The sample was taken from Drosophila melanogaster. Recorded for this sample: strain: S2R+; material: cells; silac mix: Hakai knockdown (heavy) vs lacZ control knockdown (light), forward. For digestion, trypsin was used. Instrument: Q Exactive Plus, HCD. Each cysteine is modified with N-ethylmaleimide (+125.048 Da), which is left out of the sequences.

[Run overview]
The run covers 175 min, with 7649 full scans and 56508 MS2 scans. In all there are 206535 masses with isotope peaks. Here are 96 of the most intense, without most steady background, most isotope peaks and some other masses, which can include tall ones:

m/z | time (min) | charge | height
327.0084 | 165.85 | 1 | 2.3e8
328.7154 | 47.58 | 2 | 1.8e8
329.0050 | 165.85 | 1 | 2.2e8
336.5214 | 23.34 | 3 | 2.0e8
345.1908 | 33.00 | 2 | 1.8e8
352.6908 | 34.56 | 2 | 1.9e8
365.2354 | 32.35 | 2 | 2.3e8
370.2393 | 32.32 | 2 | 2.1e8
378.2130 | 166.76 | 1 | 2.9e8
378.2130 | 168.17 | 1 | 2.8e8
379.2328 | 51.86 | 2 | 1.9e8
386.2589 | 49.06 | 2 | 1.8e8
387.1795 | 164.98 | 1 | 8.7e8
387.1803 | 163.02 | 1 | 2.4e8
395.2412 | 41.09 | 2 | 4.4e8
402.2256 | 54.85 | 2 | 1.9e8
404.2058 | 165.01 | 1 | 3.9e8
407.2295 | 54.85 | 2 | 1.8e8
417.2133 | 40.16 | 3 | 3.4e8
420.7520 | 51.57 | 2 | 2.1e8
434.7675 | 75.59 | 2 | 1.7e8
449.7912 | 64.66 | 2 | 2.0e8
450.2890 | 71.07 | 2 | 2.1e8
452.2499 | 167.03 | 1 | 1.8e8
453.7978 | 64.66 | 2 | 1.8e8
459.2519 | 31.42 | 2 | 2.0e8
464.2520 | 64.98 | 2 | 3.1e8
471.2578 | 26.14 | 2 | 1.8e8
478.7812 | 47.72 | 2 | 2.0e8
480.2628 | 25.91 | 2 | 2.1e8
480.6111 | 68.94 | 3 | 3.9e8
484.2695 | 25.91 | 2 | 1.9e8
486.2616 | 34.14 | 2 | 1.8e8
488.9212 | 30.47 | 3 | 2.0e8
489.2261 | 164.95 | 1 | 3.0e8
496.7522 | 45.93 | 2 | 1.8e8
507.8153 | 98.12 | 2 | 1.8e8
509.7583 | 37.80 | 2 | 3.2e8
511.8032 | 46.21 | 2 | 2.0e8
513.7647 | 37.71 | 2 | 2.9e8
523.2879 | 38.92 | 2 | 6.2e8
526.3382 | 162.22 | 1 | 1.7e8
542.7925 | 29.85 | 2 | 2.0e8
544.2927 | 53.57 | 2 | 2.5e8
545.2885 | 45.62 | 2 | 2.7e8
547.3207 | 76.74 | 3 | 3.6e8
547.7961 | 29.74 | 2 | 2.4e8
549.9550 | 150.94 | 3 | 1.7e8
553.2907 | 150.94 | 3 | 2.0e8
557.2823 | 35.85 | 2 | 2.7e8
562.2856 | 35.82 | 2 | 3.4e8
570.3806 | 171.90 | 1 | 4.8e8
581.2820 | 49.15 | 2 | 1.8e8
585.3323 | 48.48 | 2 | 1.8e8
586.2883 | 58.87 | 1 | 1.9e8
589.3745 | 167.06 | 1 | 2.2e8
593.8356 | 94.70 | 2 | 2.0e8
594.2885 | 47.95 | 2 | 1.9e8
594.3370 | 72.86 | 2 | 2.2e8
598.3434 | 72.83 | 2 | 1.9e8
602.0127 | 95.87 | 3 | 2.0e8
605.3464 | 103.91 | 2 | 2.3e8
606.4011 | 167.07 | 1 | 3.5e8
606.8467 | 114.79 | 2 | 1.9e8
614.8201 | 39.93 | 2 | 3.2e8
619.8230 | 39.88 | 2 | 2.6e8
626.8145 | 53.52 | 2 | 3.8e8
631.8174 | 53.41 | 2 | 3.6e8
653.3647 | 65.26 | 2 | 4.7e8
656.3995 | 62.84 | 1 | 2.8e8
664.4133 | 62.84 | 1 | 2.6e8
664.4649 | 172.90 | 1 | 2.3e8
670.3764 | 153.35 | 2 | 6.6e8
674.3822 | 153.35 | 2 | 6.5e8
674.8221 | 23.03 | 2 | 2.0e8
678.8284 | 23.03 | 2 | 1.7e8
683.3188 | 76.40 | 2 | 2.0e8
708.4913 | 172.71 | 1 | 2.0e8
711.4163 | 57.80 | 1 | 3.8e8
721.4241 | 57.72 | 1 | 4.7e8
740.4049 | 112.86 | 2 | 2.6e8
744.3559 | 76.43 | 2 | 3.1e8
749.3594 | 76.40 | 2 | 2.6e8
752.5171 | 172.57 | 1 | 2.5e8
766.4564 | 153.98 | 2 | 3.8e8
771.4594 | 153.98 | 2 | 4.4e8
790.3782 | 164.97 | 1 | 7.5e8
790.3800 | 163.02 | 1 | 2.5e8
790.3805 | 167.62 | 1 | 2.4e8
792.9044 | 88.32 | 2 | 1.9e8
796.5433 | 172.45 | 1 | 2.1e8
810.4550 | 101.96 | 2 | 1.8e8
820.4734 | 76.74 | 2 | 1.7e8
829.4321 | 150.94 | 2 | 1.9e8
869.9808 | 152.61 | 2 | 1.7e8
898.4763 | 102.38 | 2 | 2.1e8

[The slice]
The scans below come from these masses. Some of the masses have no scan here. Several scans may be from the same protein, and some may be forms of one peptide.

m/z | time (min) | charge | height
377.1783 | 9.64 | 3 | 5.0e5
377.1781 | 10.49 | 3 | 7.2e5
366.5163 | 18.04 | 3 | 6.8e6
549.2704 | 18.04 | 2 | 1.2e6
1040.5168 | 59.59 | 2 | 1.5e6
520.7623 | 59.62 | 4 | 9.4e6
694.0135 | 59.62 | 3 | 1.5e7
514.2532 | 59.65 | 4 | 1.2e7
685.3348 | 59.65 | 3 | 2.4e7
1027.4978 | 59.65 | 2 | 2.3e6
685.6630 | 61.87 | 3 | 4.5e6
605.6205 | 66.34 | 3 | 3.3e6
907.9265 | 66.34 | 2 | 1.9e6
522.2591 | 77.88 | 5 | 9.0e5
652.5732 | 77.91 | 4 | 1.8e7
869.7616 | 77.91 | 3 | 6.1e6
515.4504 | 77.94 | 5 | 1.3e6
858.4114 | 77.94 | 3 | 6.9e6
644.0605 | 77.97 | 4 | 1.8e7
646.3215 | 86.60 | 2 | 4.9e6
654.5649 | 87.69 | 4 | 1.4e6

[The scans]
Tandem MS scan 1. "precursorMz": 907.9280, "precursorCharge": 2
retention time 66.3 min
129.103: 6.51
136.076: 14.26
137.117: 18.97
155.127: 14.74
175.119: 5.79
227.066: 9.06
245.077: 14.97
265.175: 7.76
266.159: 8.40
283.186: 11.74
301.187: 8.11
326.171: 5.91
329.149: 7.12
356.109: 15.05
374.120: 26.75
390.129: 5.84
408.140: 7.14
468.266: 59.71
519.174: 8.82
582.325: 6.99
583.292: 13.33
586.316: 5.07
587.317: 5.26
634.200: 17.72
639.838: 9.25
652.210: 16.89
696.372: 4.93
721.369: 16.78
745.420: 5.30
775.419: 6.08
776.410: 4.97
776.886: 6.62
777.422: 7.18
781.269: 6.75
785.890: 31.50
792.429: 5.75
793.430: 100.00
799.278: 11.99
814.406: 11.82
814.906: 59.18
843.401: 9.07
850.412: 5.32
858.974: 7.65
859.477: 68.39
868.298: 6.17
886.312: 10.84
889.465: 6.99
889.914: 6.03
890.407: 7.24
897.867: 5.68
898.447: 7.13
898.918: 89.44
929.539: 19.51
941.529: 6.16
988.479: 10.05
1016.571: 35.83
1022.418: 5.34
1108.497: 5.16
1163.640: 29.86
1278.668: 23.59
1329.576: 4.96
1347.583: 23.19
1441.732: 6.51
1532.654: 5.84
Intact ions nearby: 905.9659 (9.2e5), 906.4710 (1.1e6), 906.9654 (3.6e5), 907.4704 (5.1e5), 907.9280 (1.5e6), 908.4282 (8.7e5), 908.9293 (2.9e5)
Fragment annotation: 155.127 is y1 +K[+8.0142] | 283.186 is y2 +Q | 468.266 is y4 +GQ | 583.292 is y5 +D | 696.372 is y6 +L | 793.430 is y7 +P | 929.539 is y8 +K[+8.0142] | 1016.571 is y9 +S | 1163.640 is y10 +F | 582.325 is y10^2 | 1278.668 is y11 +D | 639.838 is y11^2 | 1441.732 is y12 +Y | 721.369 is y12^2 | 785.890 is y13^2 +E | 843.401 is y14^2 +D | 245.077 is b2 +ED | 374.120 is b3 +E | 652.210 is b5 +YD | 799.278 is b6 +F | 886.312 is b7 +S | 1022.418 is b8 +K[+8.0142] | 1347.583 is b11 +PLD | 1532.654 is b13 +GQ | 137.117 is y1-H2O | 265.175 is y2-H2O | 266.159 is y2-NH3 | 775.419 is y7-H2O | 776.410 is y7-NH3 | 776.886 is y13-H2O^2 | 227.066 is b2-H2O | 356.109 is b3-H2O | 519.174 is b4-H2O | 634.200 is b5-H2O | 781.269 is b6-H2O | 868.298 is b7-H2O | 1329.576 is b11-H2O | 898.918 is prec-H2O^2 | 326.171 is internal-PLD | 390.129 is internal-DEY-H2O | 408.140 is internal-DEY | 136.076 is imm. Y
Possible sequences:
  EDEYDFSK[+8.0142]PLDGQQK[+8.0142] (prob. 99%)
From: Succinate dehydrogenase [ubiquinone] flavoprotein subunit, mitochondrial (SdhA, Q94523)

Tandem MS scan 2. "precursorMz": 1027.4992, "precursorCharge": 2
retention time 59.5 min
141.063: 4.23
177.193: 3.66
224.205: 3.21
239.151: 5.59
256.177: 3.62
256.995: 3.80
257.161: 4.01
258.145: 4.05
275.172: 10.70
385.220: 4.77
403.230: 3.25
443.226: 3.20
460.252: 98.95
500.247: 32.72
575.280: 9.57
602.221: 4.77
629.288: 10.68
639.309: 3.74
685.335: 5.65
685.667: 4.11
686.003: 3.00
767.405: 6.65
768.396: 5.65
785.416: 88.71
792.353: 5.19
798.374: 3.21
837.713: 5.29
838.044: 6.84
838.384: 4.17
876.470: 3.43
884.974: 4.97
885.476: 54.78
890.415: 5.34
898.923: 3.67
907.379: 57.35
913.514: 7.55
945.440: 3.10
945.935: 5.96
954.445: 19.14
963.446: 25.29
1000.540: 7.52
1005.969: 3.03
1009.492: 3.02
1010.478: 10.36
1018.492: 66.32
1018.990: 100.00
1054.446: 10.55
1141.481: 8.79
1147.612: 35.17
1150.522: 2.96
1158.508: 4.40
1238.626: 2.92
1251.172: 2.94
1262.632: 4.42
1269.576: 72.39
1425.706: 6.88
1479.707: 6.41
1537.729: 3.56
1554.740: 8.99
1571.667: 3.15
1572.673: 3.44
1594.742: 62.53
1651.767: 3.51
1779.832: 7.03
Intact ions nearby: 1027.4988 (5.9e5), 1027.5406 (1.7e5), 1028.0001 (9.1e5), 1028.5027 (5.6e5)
Fragment annotation: 275.172 is y2 +QK | 403.230 is y3 +Q | 460.252 is y4 +G | 575.280 is y5 +D | 785.416 is y7 +PL | 913.514 is y8 +K | 1000.540 is y9 +S | 1147.612 is y10 +F | 1262.632 is y11 +D | 1425.706 is y12 +Y | 1554.740 is y13 +E | 256.177 is b2 +VR | 385.220 is b3 +E | 500.247 is b4 +D | 629.288 is b5 +E | 792.353 is b6 +Y | 907.379 is b7 +D | 1054.446 is b8 +F | 1141.481 is b9 +S | 1269.576 is b10 +K | 1479.707 is b12 +PL | 1594.742 is b13 +D | 1651.767 is b14 +G | 1779.832 is b15 +Q | 890.415 is b15^2 | 954.445 is b16^2 +Q | 257.161 is y2-H2O | 258.145 is y2-NH3 | 443.226 is y4-NH3 | 767.405 is y7-H2O | 768.396 is y7-NH3 | 1537.729 is y13-NH3 | 239.151 is b2-NH3 | 945.440 is b16-H2O^2 | 945.935 is b16-NH3^2 | 1018.492 is prec-H2O^2 | 1018.990 is prec-NH3^2 | 639.309 is internal-PLDGQQ
Possible sequences:
  VREDEYDFSKPLDGQQK (prob. 99%)
From: Succinate dehydrogenase [ubiquinone] flavoprotein subunit, mitochondrial (SdhA, Q94523)

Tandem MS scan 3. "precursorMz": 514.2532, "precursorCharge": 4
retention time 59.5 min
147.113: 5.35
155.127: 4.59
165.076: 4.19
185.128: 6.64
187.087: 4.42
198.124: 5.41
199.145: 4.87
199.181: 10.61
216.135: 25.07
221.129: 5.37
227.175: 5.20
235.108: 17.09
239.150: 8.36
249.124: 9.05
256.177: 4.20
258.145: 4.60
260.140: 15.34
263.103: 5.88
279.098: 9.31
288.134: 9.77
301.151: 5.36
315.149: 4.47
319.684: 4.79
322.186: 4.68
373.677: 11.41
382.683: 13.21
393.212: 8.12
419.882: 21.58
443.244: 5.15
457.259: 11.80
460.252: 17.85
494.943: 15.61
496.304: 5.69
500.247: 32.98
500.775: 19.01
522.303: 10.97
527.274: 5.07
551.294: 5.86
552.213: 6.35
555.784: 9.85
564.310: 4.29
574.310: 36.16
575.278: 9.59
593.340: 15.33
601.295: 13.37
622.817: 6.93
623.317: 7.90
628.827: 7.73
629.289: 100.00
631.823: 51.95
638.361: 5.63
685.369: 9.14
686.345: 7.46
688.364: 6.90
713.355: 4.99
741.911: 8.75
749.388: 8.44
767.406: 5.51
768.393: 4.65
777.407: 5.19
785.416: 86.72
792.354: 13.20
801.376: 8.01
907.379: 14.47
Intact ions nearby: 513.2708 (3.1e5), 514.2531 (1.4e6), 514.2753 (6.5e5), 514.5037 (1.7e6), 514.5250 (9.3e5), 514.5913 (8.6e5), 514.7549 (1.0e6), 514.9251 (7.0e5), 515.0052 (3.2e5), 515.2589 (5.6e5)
Same neutral mass as scan 2, in a different charge state and at about the same time. Shared peaks include scan 2's b2, b4, b5, b6, b7, y4, y5 and y7.
Fragment annotation: 147.113 is y1 +K | 460.252 is y4 +GQQ | 575.278 is y5 +D | 688.364 is y6 +L | 785.416 is y7 +P | 393.212 is y7^2 | 457.259 is y8^2 +K | 500.775 is y9^2 +S | 574.310 is y10^2 +F | 631.823 is y11^2 +D | 713.355 is y12^2 +Y | 256.177 is b2 +VR | 500.247 is b4 +ED | 629.289 is b5 +E | 315.149 is b5^2 | 792.354 is b6 +Y | 907.379 is b7 +D | 258.145 is y2-NH3 | 767.406 is y7-H2O | 768.393 is y7-NH3 | 622.817 is y11-H2O^2 | 239.150 is b2-NH3 | 601.295 is a5 | 198.124 is internal-SK-H2O | 216.135 is internal-SK | 235.108 is internal-FS | 263.103 is internal-DF | 279.098 is internal-YD | 623.317 is y11-H2O^2 M+1
Possible sequences:
  VREDEYDFSKPLDGQQK (prob. 99%)
From: Succinate dehydrogenase [ubiquinone] flavoprotein subunit, mitochondrial (SdhA, Q94523)

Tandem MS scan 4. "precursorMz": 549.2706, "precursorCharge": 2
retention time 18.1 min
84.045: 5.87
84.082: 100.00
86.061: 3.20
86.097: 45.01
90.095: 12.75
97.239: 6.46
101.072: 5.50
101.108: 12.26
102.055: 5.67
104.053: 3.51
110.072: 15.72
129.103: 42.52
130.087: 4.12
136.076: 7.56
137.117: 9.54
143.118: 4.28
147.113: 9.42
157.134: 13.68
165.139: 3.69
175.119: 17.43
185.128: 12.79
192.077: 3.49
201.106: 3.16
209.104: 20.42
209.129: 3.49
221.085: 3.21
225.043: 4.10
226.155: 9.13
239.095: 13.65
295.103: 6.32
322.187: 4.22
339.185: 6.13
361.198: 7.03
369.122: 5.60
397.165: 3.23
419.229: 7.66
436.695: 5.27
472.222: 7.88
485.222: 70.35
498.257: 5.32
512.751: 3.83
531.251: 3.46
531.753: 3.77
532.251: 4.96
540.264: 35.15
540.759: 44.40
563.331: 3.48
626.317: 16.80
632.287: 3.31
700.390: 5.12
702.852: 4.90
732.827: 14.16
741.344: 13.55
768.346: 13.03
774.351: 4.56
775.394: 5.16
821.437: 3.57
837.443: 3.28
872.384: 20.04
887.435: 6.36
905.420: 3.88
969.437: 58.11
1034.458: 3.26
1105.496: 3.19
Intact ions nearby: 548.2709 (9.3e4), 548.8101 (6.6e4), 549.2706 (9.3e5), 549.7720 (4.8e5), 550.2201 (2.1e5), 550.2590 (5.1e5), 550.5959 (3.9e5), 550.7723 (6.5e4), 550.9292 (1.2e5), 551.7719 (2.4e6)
Fragment annotation: 175.119 is y1 +R | 361.198 is y2 +W | 498.257 is y3 +H | 626.317 is y4 +Q | 741.344 is y5 +D | 872.384 is y6 +M | 436.695 is y6^2 | 969.437 is y7 +P | 485.222 is y7^2 | 226.155 is b2 +KP | 472.222 is b4 +MD | 209.129 is b2-NH3 | 339.185 is b3-H2O | 101.108 is a1 | 540.264 is prec-H2O^2 | 540.759 is prec-NH3^2 | 84.045 is imm. Q-NH3 | 84.082 is imm. K-NH3 | 101.072 is imm. Q | 104.053 is imm. M | 110.072 is imm. H
Possible sequences:
  KPMDQHWR (prob. 99%)
From: Succinate dehydrogenase [ubiquinone] flavoprotein subunit, mitochondrial (SdhA, Q94523)

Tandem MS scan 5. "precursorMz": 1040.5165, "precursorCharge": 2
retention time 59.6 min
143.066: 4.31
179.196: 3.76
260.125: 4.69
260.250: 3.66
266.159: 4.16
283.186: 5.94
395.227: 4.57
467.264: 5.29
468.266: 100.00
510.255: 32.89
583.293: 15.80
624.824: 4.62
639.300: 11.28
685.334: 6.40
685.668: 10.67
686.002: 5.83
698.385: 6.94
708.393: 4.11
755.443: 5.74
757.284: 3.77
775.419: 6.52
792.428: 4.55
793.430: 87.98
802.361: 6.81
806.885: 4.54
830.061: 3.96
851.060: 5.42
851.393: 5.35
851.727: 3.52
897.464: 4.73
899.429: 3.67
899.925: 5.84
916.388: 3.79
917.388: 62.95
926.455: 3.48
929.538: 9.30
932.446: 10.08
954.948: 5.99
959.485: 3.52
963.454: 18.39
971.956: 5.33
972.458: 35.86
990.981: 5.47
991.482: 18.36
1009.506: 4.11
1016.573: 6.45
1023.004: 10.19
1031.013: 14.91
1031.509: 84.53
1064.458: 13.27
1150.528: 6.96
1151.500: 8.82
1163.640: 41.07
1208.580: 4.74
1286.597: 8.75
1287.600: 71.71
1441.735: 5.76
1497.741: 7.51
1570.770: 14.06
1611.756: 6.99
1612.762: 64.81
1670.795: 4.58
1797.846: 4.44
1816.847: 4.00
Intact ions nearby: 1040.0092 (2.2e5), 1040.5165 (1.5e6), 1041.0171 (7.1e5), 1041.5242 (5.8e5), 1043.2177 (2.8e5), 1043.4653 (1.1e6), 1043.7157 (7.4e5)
Relative to scan 1, the neutral mass is about 265.18 Da heavier. Shared peaks include that scan's y2, y4, y5, y7, y8, y9, y10 and y12. Shifted by that mass: scan 1's b2 to 510.255 (b4 here), b3 to 639.300 (b5 here), b5 to 917.388 (b7 here), b6 to 1064.458 (b8 here), b8 to 1287.600 (b10 here).
Fragment annotation: 283.186 is y2 +QK[+8.0142] | 468.266 is y4 +GQ | 583.293 is y5 +D | 793.430 is y7 +PL | 929.538 is y8 +K[+8.0142] | 1016.573 is y9 +S | 1163.640 is y10 +F | 1441.735 is y12 +YD | 1570.770 is y13 +E | 990.981 is y16^2 +R[+10.0083]ED | 395.227 is b3 +VR[+10.0083]E | 510.255 is b4 +D | 639.300 is b5 +E | 802.361 is b6 +Y | 917.388 is b7 +D | 1064.458 is b8 +F | 1287.600 is b10 +SK[+8.0142] | 1497.741 is b12 +PL | 1612.762 is b13 +D | 806.885 is b13^2 | 1797.846 is b15 +GQ | 899.429 is b15^2 | 963.454 is b16^2 +Q | 266.159 is y2-NH3 | 775.419 is y7-H2O | 954.948 is b16-NH3^2 | 1031.509 is prec-H2O^2 | 899.925 is b15^2 M+1
Possible sequences:
  VR[+10.0083]EDEYDFSK[+8.0142]PLDGQQK[+8.0142] (prob. 99%)
From: Succinate dehydrogenase [ubiquinone] flavoprotein subunit, mitochondrial (SdhA, Q94523)

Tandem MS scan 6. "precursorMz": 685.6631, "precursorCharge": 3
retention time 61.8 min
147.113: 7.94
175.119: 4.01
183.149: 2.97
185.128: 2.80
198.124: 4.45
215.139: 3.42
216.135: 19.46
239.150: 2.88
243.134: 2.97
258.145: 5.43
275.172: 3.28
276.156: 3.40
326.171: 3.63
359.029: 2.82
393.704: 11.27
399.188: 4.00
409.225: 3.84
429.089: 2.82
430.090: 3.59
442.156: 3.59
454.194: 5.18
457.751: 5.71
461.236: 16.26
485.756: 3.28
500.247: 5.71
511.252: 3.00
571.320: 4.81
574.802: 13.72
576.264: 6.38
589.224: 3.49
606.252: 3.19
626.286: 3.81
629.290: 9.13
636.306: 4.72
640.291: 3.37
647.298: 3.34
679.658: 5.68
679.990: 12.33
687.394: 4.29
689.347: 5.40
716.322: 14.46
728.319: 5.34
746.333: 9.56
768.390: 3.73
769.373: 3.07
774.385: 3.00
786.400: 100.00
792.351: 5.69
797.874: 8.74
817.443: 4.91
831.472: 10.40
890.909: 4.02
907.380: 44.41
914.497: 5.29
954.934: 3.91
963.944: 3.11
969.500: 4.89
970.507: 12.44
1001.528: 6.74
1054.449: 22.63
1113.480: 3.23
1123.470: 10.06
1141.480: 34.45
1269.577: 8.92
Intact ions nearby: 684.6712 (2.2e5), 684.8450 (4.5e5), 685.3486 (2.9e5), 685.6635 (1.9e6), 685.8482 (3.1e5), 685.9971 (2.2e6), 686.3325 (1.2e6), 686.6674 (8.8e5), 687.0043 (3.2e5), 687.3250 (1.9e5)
Compared with scan 2, the neutral mass is about 0.98 Da heavier. Recurring here: that scan's b4, b5, b6, b7, b8, b9, b10 and y2. Moved by the same mass, divided by the ion's charge: that scan's b15^2 to 890.909, b16^2 to 954.934, y4 to 461.236, y5 to 576.264, y7 to 786.400.
Fragment annotation: 147.113 is y1 +K | 275.172 is y2 +Q | 461.236 is y4 +GQ[+0.9840] | 576.264 is y5 +D | 689.347 is y6 +L | 786.400 is y7 +P | 393.704 is y7^2 | 914.497 is y8 +K | 457.751 is y8^2 | 1001.528 is y9 +S | 574.802 is y10^2 +F | 500.247 is b4 | 629.290 is b5 +E | 792.351 is b6 +Y | 907.380 is b7 +D | 454.194 is b7^2 | 1054.449 is b8 +F | 1141.480 is b9 +S | 1269.577 is b10 +K | 797.874 is b13^2 +PLD | 890.909 is b15^2 +GQ[+0.9840] | 954.934 is b16^2 +Q | 258.145 is y2-NH3 | 768.390 is y7-H2O | 769.373 is y7-NH3 | 239.150 is b2-NH3 | 1123.470 is b9-H2O | 626.286 is b10-H2O^2 | 1113.480 is a9 | 679.658 is prec-H2O^3 | 679.990 is prec-NH3^3 | 198.124 is internal-SK-H2O | 216.135 is internal-SK | 326.171 is internal-PLD | 640.291 is internal-PLDGQ[+0.9840]Q
Possible sequences:
  VREDEYDFSKPLDGQ[+0.9840]QK (prob. 80%)
  VREDEYDFSKPLDGQQ[+0.9840]K (prob. 20%)
The doubt is over which residue is modified.
From: Succinate dehydrogenase [ubiquinone] flavoprotein subunit, mitochondrial (SdhA, Q94523)

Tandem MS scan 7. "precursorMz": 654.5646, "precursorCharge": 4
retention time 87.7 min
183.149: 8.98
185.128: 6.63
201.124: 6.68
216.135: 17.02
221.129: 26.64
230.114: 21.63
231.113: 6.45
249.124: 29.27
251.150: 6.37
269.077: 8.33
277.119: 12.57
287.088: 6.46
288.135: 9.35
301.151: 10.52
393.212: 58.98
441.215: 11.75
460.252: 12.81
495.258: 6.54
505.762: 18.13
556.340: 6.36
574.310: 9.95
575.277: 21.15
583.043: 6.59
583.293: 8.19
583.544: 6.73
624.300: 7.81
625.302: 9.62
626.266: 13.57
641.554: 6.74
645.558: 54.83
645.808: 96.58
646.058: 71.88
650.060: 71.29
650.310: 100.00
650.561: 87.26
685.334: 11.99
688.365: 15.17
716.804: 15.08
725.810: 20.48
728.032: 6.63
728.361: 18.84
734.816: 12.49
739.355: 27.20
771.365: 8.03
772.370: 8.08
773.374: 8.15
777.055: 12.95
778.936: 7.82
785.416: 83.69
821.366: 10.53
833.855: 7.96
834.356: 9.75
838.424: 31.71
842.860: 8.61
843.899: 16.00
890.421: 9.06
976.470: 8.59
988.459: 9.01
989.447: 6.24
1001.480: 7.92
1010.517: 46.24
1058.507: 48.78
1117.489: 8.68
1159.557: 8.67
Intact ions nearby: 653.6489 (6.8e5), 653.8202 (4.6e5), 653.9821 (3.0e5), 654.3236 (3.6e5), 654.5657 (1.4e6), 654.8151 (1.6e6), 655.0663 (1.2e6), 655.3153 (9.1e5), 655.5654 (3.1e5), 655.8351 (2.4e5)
Fragment annotation: 460.252 is y4 | 575.277 is y5 +D | 688.365 is y6 +L | 785.416 is y7 +P | 393.212 is y7^2 | 574.310 is y10^2 +FSK | 685.334 is y17^3 | 728.032 is y18^3 +K | 777.055 is y19^3 +F | 583.043 is y19^4 | 287.088 is b2 +[+42.0106]-ED | 734.816 is b11^2 | 269.077 is b2-H2O | 725.810 is b11-H2O^2 | 842.860 is b13-H2O^2 | 650.060 is prec-H2O^4 | 650.310 is prec-NH3^4 | 583.293 is y19^4 M+1 | 583.544 is y19^4 M+2 | 650.561 is prec-NH3^4 M+1
Possible sequences:
  [+42.0106]-EDFKVREDEYDFSKPLDGQQK (prob. 35%)
From: Succinate dehydrogenase [ubiquinone] flavoprotein subunit, mitochondrial (SdhA, Q94523), if the peptide is right

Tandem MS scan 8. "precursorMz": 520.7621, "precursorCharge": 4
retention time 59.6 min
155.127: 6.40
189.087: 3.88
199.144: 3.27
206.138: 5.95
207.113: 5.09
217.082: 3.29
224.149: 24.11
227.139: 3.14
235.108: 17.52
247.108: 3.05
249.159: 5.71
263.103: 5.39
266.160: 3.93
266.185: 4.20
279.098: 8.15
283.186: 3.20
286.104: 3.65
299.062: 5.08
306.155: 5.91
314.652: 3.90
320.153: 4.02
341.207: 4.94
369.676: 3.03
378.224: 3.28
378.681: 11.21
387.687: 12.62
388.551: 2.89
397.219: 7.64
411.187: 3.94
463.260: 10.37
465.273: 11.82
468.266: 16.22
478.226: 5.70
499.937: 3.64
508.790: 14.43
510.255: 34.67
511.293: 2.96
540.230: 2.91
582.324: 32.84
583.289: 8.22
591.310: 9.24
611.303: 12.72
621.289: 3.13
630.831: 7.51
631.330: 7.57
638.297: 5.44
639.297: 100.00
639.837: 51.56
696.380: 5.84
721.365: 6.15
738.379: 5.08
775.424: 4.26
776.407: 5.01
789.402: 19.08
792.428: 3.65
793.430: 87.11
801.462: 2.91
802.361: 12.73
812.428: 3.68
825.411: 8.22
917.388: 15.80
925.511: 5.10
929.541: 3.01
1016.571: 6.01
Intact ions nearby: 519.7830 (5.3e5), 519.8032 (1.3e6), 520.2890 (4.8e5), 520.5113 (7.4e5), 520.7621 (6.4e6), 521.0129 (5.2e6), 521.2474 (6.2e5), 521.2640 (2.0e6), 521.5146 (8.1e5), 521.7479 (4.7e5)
Same neutral mass as scan 5, at another charge and at about the same time. Shared peaks include that scan's b6, b7, y2, y4, y5, y7, y8 and y9.
Fragment annotation: 155.127 is y1 +K[+8.0142] | 283.186 is y2 +Q | 468.266 is y4 +GQ | 583.289 is y5 +D | 696.380 is y6 +L | 793.430 is y7 +P | 397.219 is y7^2 | 929.541 is y8 +K[+8.0142] | 465.273 is y8^2 | 1016.571 is y9 +S | 508.790 is y9^2 | 582.324 is y10^2 +F | 388.551 is y10^3 | 639.837 is y11^2 +D | 721.365 is y12^2 +Y | 266.185 is b2 +VR[+10.0083] | 510.255 is b4 +ED | 639.297 is b5 +E | 320.153 is b5^2 | 802.361 is b6 +Y | 917.388 is b7 +D | 266.160 is y2-NH3 | 775.424 is y7-H2O | 776.407 is y7-NH3 | 630.831 is y11-H2O^2 | 631.330 is y11-NH3^2 | 249.159 is b2-NH3 | 621.289 is b5-H2O | 611.303 is a5 | 206.138 is internal-SK[+8.0142]-H2O | 207.113 is internal-FS-CO | 224.149 is internal-SK[+8.0142] | 235.108 is internal-FS | 263.103 is internal-DF | 279.098 is internal-YD | 411.187 is internal-R[+10.0083]ED | 540.230 is internal-R[+10.0083]EDE
Possible sequences:
  VR[+10.0083]EDEYDFSK[+8.0142]PLDGQQK[+8.0142] (prob. 99%)
From: Succinate dehydrogenase [ubiquinone] flavoprotein subunit, mitochondrial (SdhA, Q94523)

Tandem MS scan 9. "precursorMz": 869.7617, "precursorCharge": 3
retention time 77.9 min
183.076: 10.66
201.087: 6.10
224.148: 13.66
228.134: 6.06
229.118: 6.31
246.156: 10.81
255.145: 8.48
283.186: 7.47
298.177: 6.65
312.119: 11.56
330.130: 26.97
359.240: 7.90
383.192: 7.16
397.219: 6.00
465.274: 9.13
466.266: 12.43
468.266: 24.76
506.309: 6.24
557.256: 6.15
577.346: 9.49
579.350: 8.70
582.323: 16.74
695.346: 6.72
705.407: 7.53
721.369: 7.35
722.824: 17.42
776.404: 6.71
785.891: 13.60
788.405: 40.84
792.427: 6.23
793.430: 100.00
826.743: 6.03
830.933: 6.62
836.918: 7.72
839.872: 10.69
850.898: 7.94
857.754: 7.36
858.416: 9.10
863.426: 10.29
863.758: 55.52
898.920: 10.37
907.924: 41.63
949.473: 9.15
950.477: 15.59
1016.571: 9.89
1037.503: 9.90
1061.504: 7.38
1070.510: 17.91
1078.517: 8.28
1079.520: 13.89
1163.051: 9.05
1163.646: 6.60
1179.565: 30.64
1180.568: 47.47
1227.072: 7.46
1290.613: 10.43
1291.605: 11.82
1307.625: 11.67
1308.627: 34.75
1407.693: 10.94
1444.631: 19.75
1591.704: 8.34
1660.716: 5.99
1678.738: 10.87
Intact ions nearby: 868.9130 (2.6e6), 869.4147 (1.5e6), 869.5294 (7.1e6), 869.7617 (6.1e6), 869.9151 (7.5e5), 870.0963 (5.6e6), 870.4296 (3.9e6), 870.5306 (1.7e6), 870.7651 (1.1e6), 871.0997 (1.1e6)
Compared with scan 8, the neutral mass is about 527.24 Da heavier. Recurring here: that scan's y2, y4, y8^2, y9, y10^2 and y12^2. Moved by the same mass: scan 8's b2 to 793.430 (b6 here), b4 to 1037.503 (b8 here), b7 to 1444.631 (b11 here).
Fragment annotation: 283.186 is y2 +QK[+8.0142] | 468.266 is y4 +GQ | 465.274 is y8^2 | 1016.571 is y9 +S | 1163.646 is y10 +F | 582.323 is y10^2 | 721.369 is y12^2 +YD | 785.891 is y13^2 +E | 788.405 is y19^3 | 826.743 is y20^3 +D | 793.430 is b6 | 397.219 is b6^2 | 1037.503 is b8 +ED | 1444.631 is b11 +EYD | 722.824 is b11^2 | 1591.704 is b12 +F | 1678.738 is b13 +S | 839.872 is b13^2 | 907.924 is b14^2 +K[+8.0142] | 1070.510 is b17^2 +PLD | 1163.051 is b19^2 +GQ | 1227.072 is b20^2 +Q | 776.404 is b6-NH3 | 1660.716 is b13-H2O | 898.920 is b14-H2O^2 | 1061.504 is b17-H2O^2 | 863.758 is prec-H2O^3 | 224.148 is internal-SK[+8.0142] | 229.118 is internal-LD | 383.192 is internal-PLDG
Possible sequences:
  EDFK[+8.0142]VR[+10.0083]EDEYDFSK[+8.0142]PLDGQQK[+8.0142] (prob. 99%)
From: Succinate dehydrogenase [ubiquinone] flavoprotein subunit, mitochondrial (SdhA, Q94523)

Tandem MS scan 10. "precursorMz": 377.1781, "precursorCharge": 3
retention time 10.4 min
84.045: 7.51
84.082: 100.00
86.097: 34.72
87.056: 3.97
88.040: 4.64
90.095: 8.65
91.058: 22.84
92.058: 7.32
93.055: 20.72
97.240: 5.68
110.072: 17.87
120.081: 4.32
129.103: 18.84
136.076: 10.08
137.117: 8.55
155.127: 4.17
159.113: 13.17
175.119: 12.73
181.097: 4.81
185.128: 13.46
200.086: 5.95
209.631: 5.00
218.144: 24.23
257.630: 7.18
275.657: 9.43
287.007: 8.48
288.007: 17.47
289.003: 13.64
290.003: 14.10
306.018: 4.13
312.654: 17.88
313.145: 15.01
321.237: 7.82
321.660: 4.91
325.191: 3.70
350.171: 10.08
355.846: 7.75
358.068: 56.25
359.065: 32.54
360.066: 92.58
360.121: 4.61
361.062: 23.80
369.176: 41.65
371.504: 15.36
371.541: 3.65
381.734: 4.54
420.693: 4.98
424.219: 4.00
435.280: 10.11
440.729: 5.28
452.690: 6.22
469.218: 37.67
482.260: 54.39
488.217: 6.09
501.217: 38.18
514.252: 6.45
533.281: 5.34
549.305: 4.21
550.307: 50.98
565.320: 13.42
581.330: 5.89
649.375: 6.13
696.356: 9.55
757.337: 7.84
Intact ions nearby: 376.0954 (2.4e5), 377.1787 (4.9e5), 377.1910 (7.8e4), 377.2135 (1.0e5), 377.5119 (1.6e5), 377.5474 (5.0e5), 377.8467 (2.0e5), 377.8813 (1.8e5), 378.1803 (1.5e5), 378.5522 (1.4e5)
Fragment annotation: 175.119 is y1 +R | 514.252 is y3 +HW[+15.9949] | 257.630 is y3^2 | 321.660 is y4^2 +Q | 757.337 is y5 +D | 452.690 is y6^2 +M[+15.9949] | 501.217 is y7^2 +P | 488.217 is b4 | 313.145 is y4-NH3^2 | 420.693 is y6-CH4SO^2 | 469.218 is y7-CH4SO^2 | 424.219 is b4-CH4SO | 355.846 is prec-CH4SO^3 | 371.504 is prec-NH3^3 | 84.045 is imm. Q-NH3 | 84.082 is imm. K-NH3 | 88.040 is imm. D | 110.072 is imm. H
Possible sequences:
  KPM[+15.9949]DQHW[+15.9949]R (prob. 40%)
From: Succinate dehydrogenase [ubiquinone] flavoprotein subunit, mitochondrial (SdhA, Q94523), if the peptide is right

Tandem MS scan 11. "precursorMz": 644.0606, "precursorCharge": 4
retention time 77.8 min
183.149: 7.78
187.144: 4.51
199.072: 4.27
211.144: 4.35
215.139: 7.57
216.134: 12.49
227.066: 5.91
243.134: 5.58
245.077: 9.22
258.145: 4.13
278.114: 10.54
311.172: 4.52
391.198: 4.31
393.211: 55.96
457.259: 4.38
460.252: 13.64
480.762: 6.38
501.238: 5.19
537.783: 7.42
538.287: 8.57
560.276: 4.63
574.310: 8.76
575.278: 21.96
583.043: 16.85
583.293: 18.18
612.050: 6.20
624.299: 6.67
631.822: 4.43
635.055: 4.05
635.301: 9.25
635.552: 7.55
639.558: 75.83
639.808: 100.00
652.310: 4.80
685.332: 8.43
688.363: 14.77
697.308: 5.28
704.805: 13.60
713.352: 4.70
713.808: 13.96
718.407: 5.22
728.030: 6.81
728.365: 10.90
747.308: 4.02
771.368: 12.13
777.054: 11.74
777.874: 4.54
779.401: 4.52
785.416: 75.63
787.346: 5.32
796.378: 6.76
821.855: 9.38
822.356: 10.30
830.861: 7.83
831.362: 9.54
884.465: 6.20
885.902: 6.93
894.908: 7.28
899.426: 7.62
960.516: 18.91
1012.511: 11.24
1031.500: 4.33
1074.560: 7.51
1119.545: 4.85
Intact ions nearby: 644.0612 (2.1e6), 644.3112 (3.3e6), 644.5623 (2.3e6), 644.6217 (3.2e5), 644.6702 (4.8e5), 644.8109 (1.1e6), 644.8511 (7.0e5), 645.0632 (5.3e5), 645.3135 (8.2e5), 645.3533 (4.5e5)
Relative to scan 2, the neutral mass is about 519.23 Da heavier. Recurring here: that scan's y4, y5 and y7.
Fragment annotation: 460.252 is y4 | 575.278 is y5 +D | 688.363 is y6 +L | 785.416 is y7 +P | 393.211 is y7^2 | 457.259 is y8^2 +K | 574.310 is y10^2 +FS | 631.822 is y11^2 +D | 713.352 is y12^2 +Y | 777.874 is y13^2 +E | 652.310 is y16^3 +RED | 685.332 is y17^3 +V | 728.030 is y18^3 +K | 777.054 is y19^3 +F | 583.043 is y19^4 | 245.077 is b2 +ED | 713.808 is b11^2 | 787.346 is b12^2 +F | 830.861 is b13^2 +S | 894.908 is b14^2 +K | 258.145 is y2-NH3 | 227.066 is b2-H2O | 501.238 is b8-H2O^2 | 704.805 is b11-H2O^2 | 821.855 is b13-H2O^2 | 885.902 is b14-H2O^2 | 639.558 is prec-H2O^4 | 639.808 is prec-NH3^4 | 183.149 is internal-PL-CO | 211.144 is internal-PL | 216.134 is internal-SK | 391.198 is internal-DFK | 583.293 is y19^4 M+1 | 728.365 is y18^3 M+1 | 822.356 is b13-H2O^2 M+1 | 831.362 is b13^2 M+1
Possible sequences:
  EDFKVREDEYDFSKPLDGQQK (prob. 99%)
From: Succinate dehydrogenase [ubiquinone] flavoprotein subunit, mitochondrial (SdhA, Q94523)

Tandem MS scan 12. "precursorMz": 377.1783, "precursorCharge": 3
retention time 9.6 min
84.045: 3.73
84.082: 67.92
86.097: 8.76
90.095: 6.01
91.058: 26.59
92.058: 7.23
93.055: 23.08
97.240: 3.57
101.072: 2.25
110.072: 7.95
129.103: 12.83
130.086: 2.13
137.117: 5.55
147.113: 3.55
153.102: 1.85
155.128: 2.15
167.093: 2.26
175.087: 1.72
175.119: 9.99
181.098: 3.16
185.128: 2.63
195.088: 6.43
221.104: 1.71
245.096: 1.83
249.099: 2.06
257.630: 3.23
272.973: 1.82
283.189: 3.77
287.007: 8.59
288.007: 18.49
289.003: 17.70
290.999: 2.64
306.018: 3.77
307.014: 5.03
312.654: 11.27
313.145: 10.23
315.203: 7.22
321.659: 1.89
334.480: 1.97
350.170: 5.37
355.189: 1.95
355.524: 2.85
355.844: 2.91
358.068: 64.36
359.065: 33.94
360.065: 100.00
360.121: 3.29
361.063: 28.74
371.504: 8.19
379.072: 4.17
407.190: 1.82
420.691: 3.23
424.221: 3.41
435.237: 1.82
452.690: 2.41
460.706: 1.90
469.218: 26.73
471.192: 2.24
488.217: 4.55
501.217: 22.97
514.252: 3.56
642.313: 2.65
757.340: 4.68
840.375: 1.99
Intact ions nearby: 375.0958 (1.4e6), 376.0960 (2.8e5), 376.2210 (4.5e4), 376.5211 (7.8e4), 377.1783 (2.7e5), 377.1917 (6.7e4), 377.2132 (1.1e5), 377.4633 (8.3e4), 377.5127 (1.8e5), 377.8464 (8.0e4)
Fragment annotation: 175.119 is y1 +R | 514.252 is y3 +HW[+15.9949] | 257.630 is y3^2 | 642.313 is y4 +Q | 321.659 is y4^2 | 757.340 is y5 +D | 452.690 is y6^2 +M[+15.9949] | 501.217 is y7^2 +P | 334.480 is y7^3 | 488.217 is b4 | 313.145 is y4-NH3^2 | 840.375 is y6-CH4SO | 420.691 is y6-CH4SO^2 | 469.218 is y7-CH4SO^2 | 424.221 is b4-CH4SO | 471.192 is b4-NH3 | 355.844 is prec-CH4SO^3 | 371.504 is prec-NH3^3 | 84.045 is imm. Q-NH3 | 84.082 is imm. K-NH3 | 101.072 is imm. Q | 110.072 is imm. H
Possible sequences:
  KPM[+15.9949]DQHW[+15.9949]R (prob. 40%)
From: Succinate dehydrogenase [ubiquinone] flavoprotein subunit, mitochondrial (SdhA, Q94523), if the peptide is right

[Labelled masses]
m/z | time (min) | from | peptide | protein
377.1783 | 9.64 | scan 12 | KPM[+15.9949]DQHW[+15.9949]R (only a guess) | SdhA, if the peptide is right
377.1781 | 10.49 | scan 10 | KPM[+15.9949]DQHW[+15.9949]R (only a guess) | SdhA, if the peptide is right
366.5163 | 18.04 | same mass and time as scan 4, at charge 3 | KPMDQHWR | SdhA
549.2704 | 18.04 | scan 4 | KPMDQHWR | SdhA
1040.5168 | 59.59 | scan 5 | VR[+10.0083]EDEYDFSK[+8.0142]PLDGQQK[+8.0142] | SdhA
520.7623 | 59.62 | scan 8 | VR[+10.0083]EDEYDFSK[+8.0142]PLDGQQK[+8.0142] | SdhA
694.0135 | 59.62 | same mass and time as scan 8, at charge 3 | VR[+10.0083]EDEYDFSK[+8.0142]PLDGQQK[+8.0142] | SdhA
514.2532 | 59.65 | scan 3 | VREDEYDFSKPLDGQQK | SdhA
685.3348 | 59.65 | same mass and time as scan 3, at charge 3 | VREDEYDFSKPLDGQQK | SdhA
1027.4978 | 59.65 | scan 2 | VREDEYDFSKPLDGQQK | SdhA
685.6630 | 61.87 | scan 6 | VREDEYDFSKPLDGQ[+0.9840]QK (site uncertain) | SdhA
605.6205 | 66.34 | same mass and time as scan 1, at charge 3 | EDEYDFSK[+8.0142]PLDGQQK[+8.0142] | SdhA
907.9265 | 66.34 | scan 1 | EDEYDFSK[+8.0142]PLDGQQK[+8.0142] | SdhA
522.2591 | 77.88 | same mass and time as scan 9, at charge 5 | EDFK[+8.0142]VR[+10.0083]EDEYDFSK[+8.0142]PLDGQQK[+8.0142] | SdhA
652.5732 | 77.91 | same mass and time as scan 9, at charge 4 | EDFK[+8.0142]VR[+10.0083]EDEYDFSK[+8.0142]PLDGQQK[+8.0142] | SdhA
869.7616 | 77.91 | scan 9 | EDFK[+8.0142]VR[+10.0083]EDEYDFSK[+8.0142]PLDGQQK[+8.0142] | SdhA
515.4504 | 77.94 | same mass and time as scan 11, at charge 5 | EDFKVREDEYDFSKPLDGQQK | SdhA
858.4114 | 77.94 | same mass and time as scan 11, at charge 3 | EDFKVREDEYDFSKPLDGQQK | SdhA
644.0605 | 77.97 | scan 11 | EDFKVREDEYDFSKPLDGQQK | SdhA
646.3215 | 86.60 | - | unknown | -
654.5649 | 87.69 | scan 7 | [+42.0106]-EDFKVREDEYDFSKPLDGQQK (only a guess) | SdhA, if the peptide is right

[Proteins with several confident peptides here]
- Scans 1, 2, 3, 4, 5, 6, 8, 9 and 11: 4 peptides of Succinate dehydrogenase [ubiquinone] flavoprotein subunit, mitochondrial (SdhA, Q94523). These scans cover residues 593-621 of its 661 residues. Scans 7, 10 and 12 may belong here too.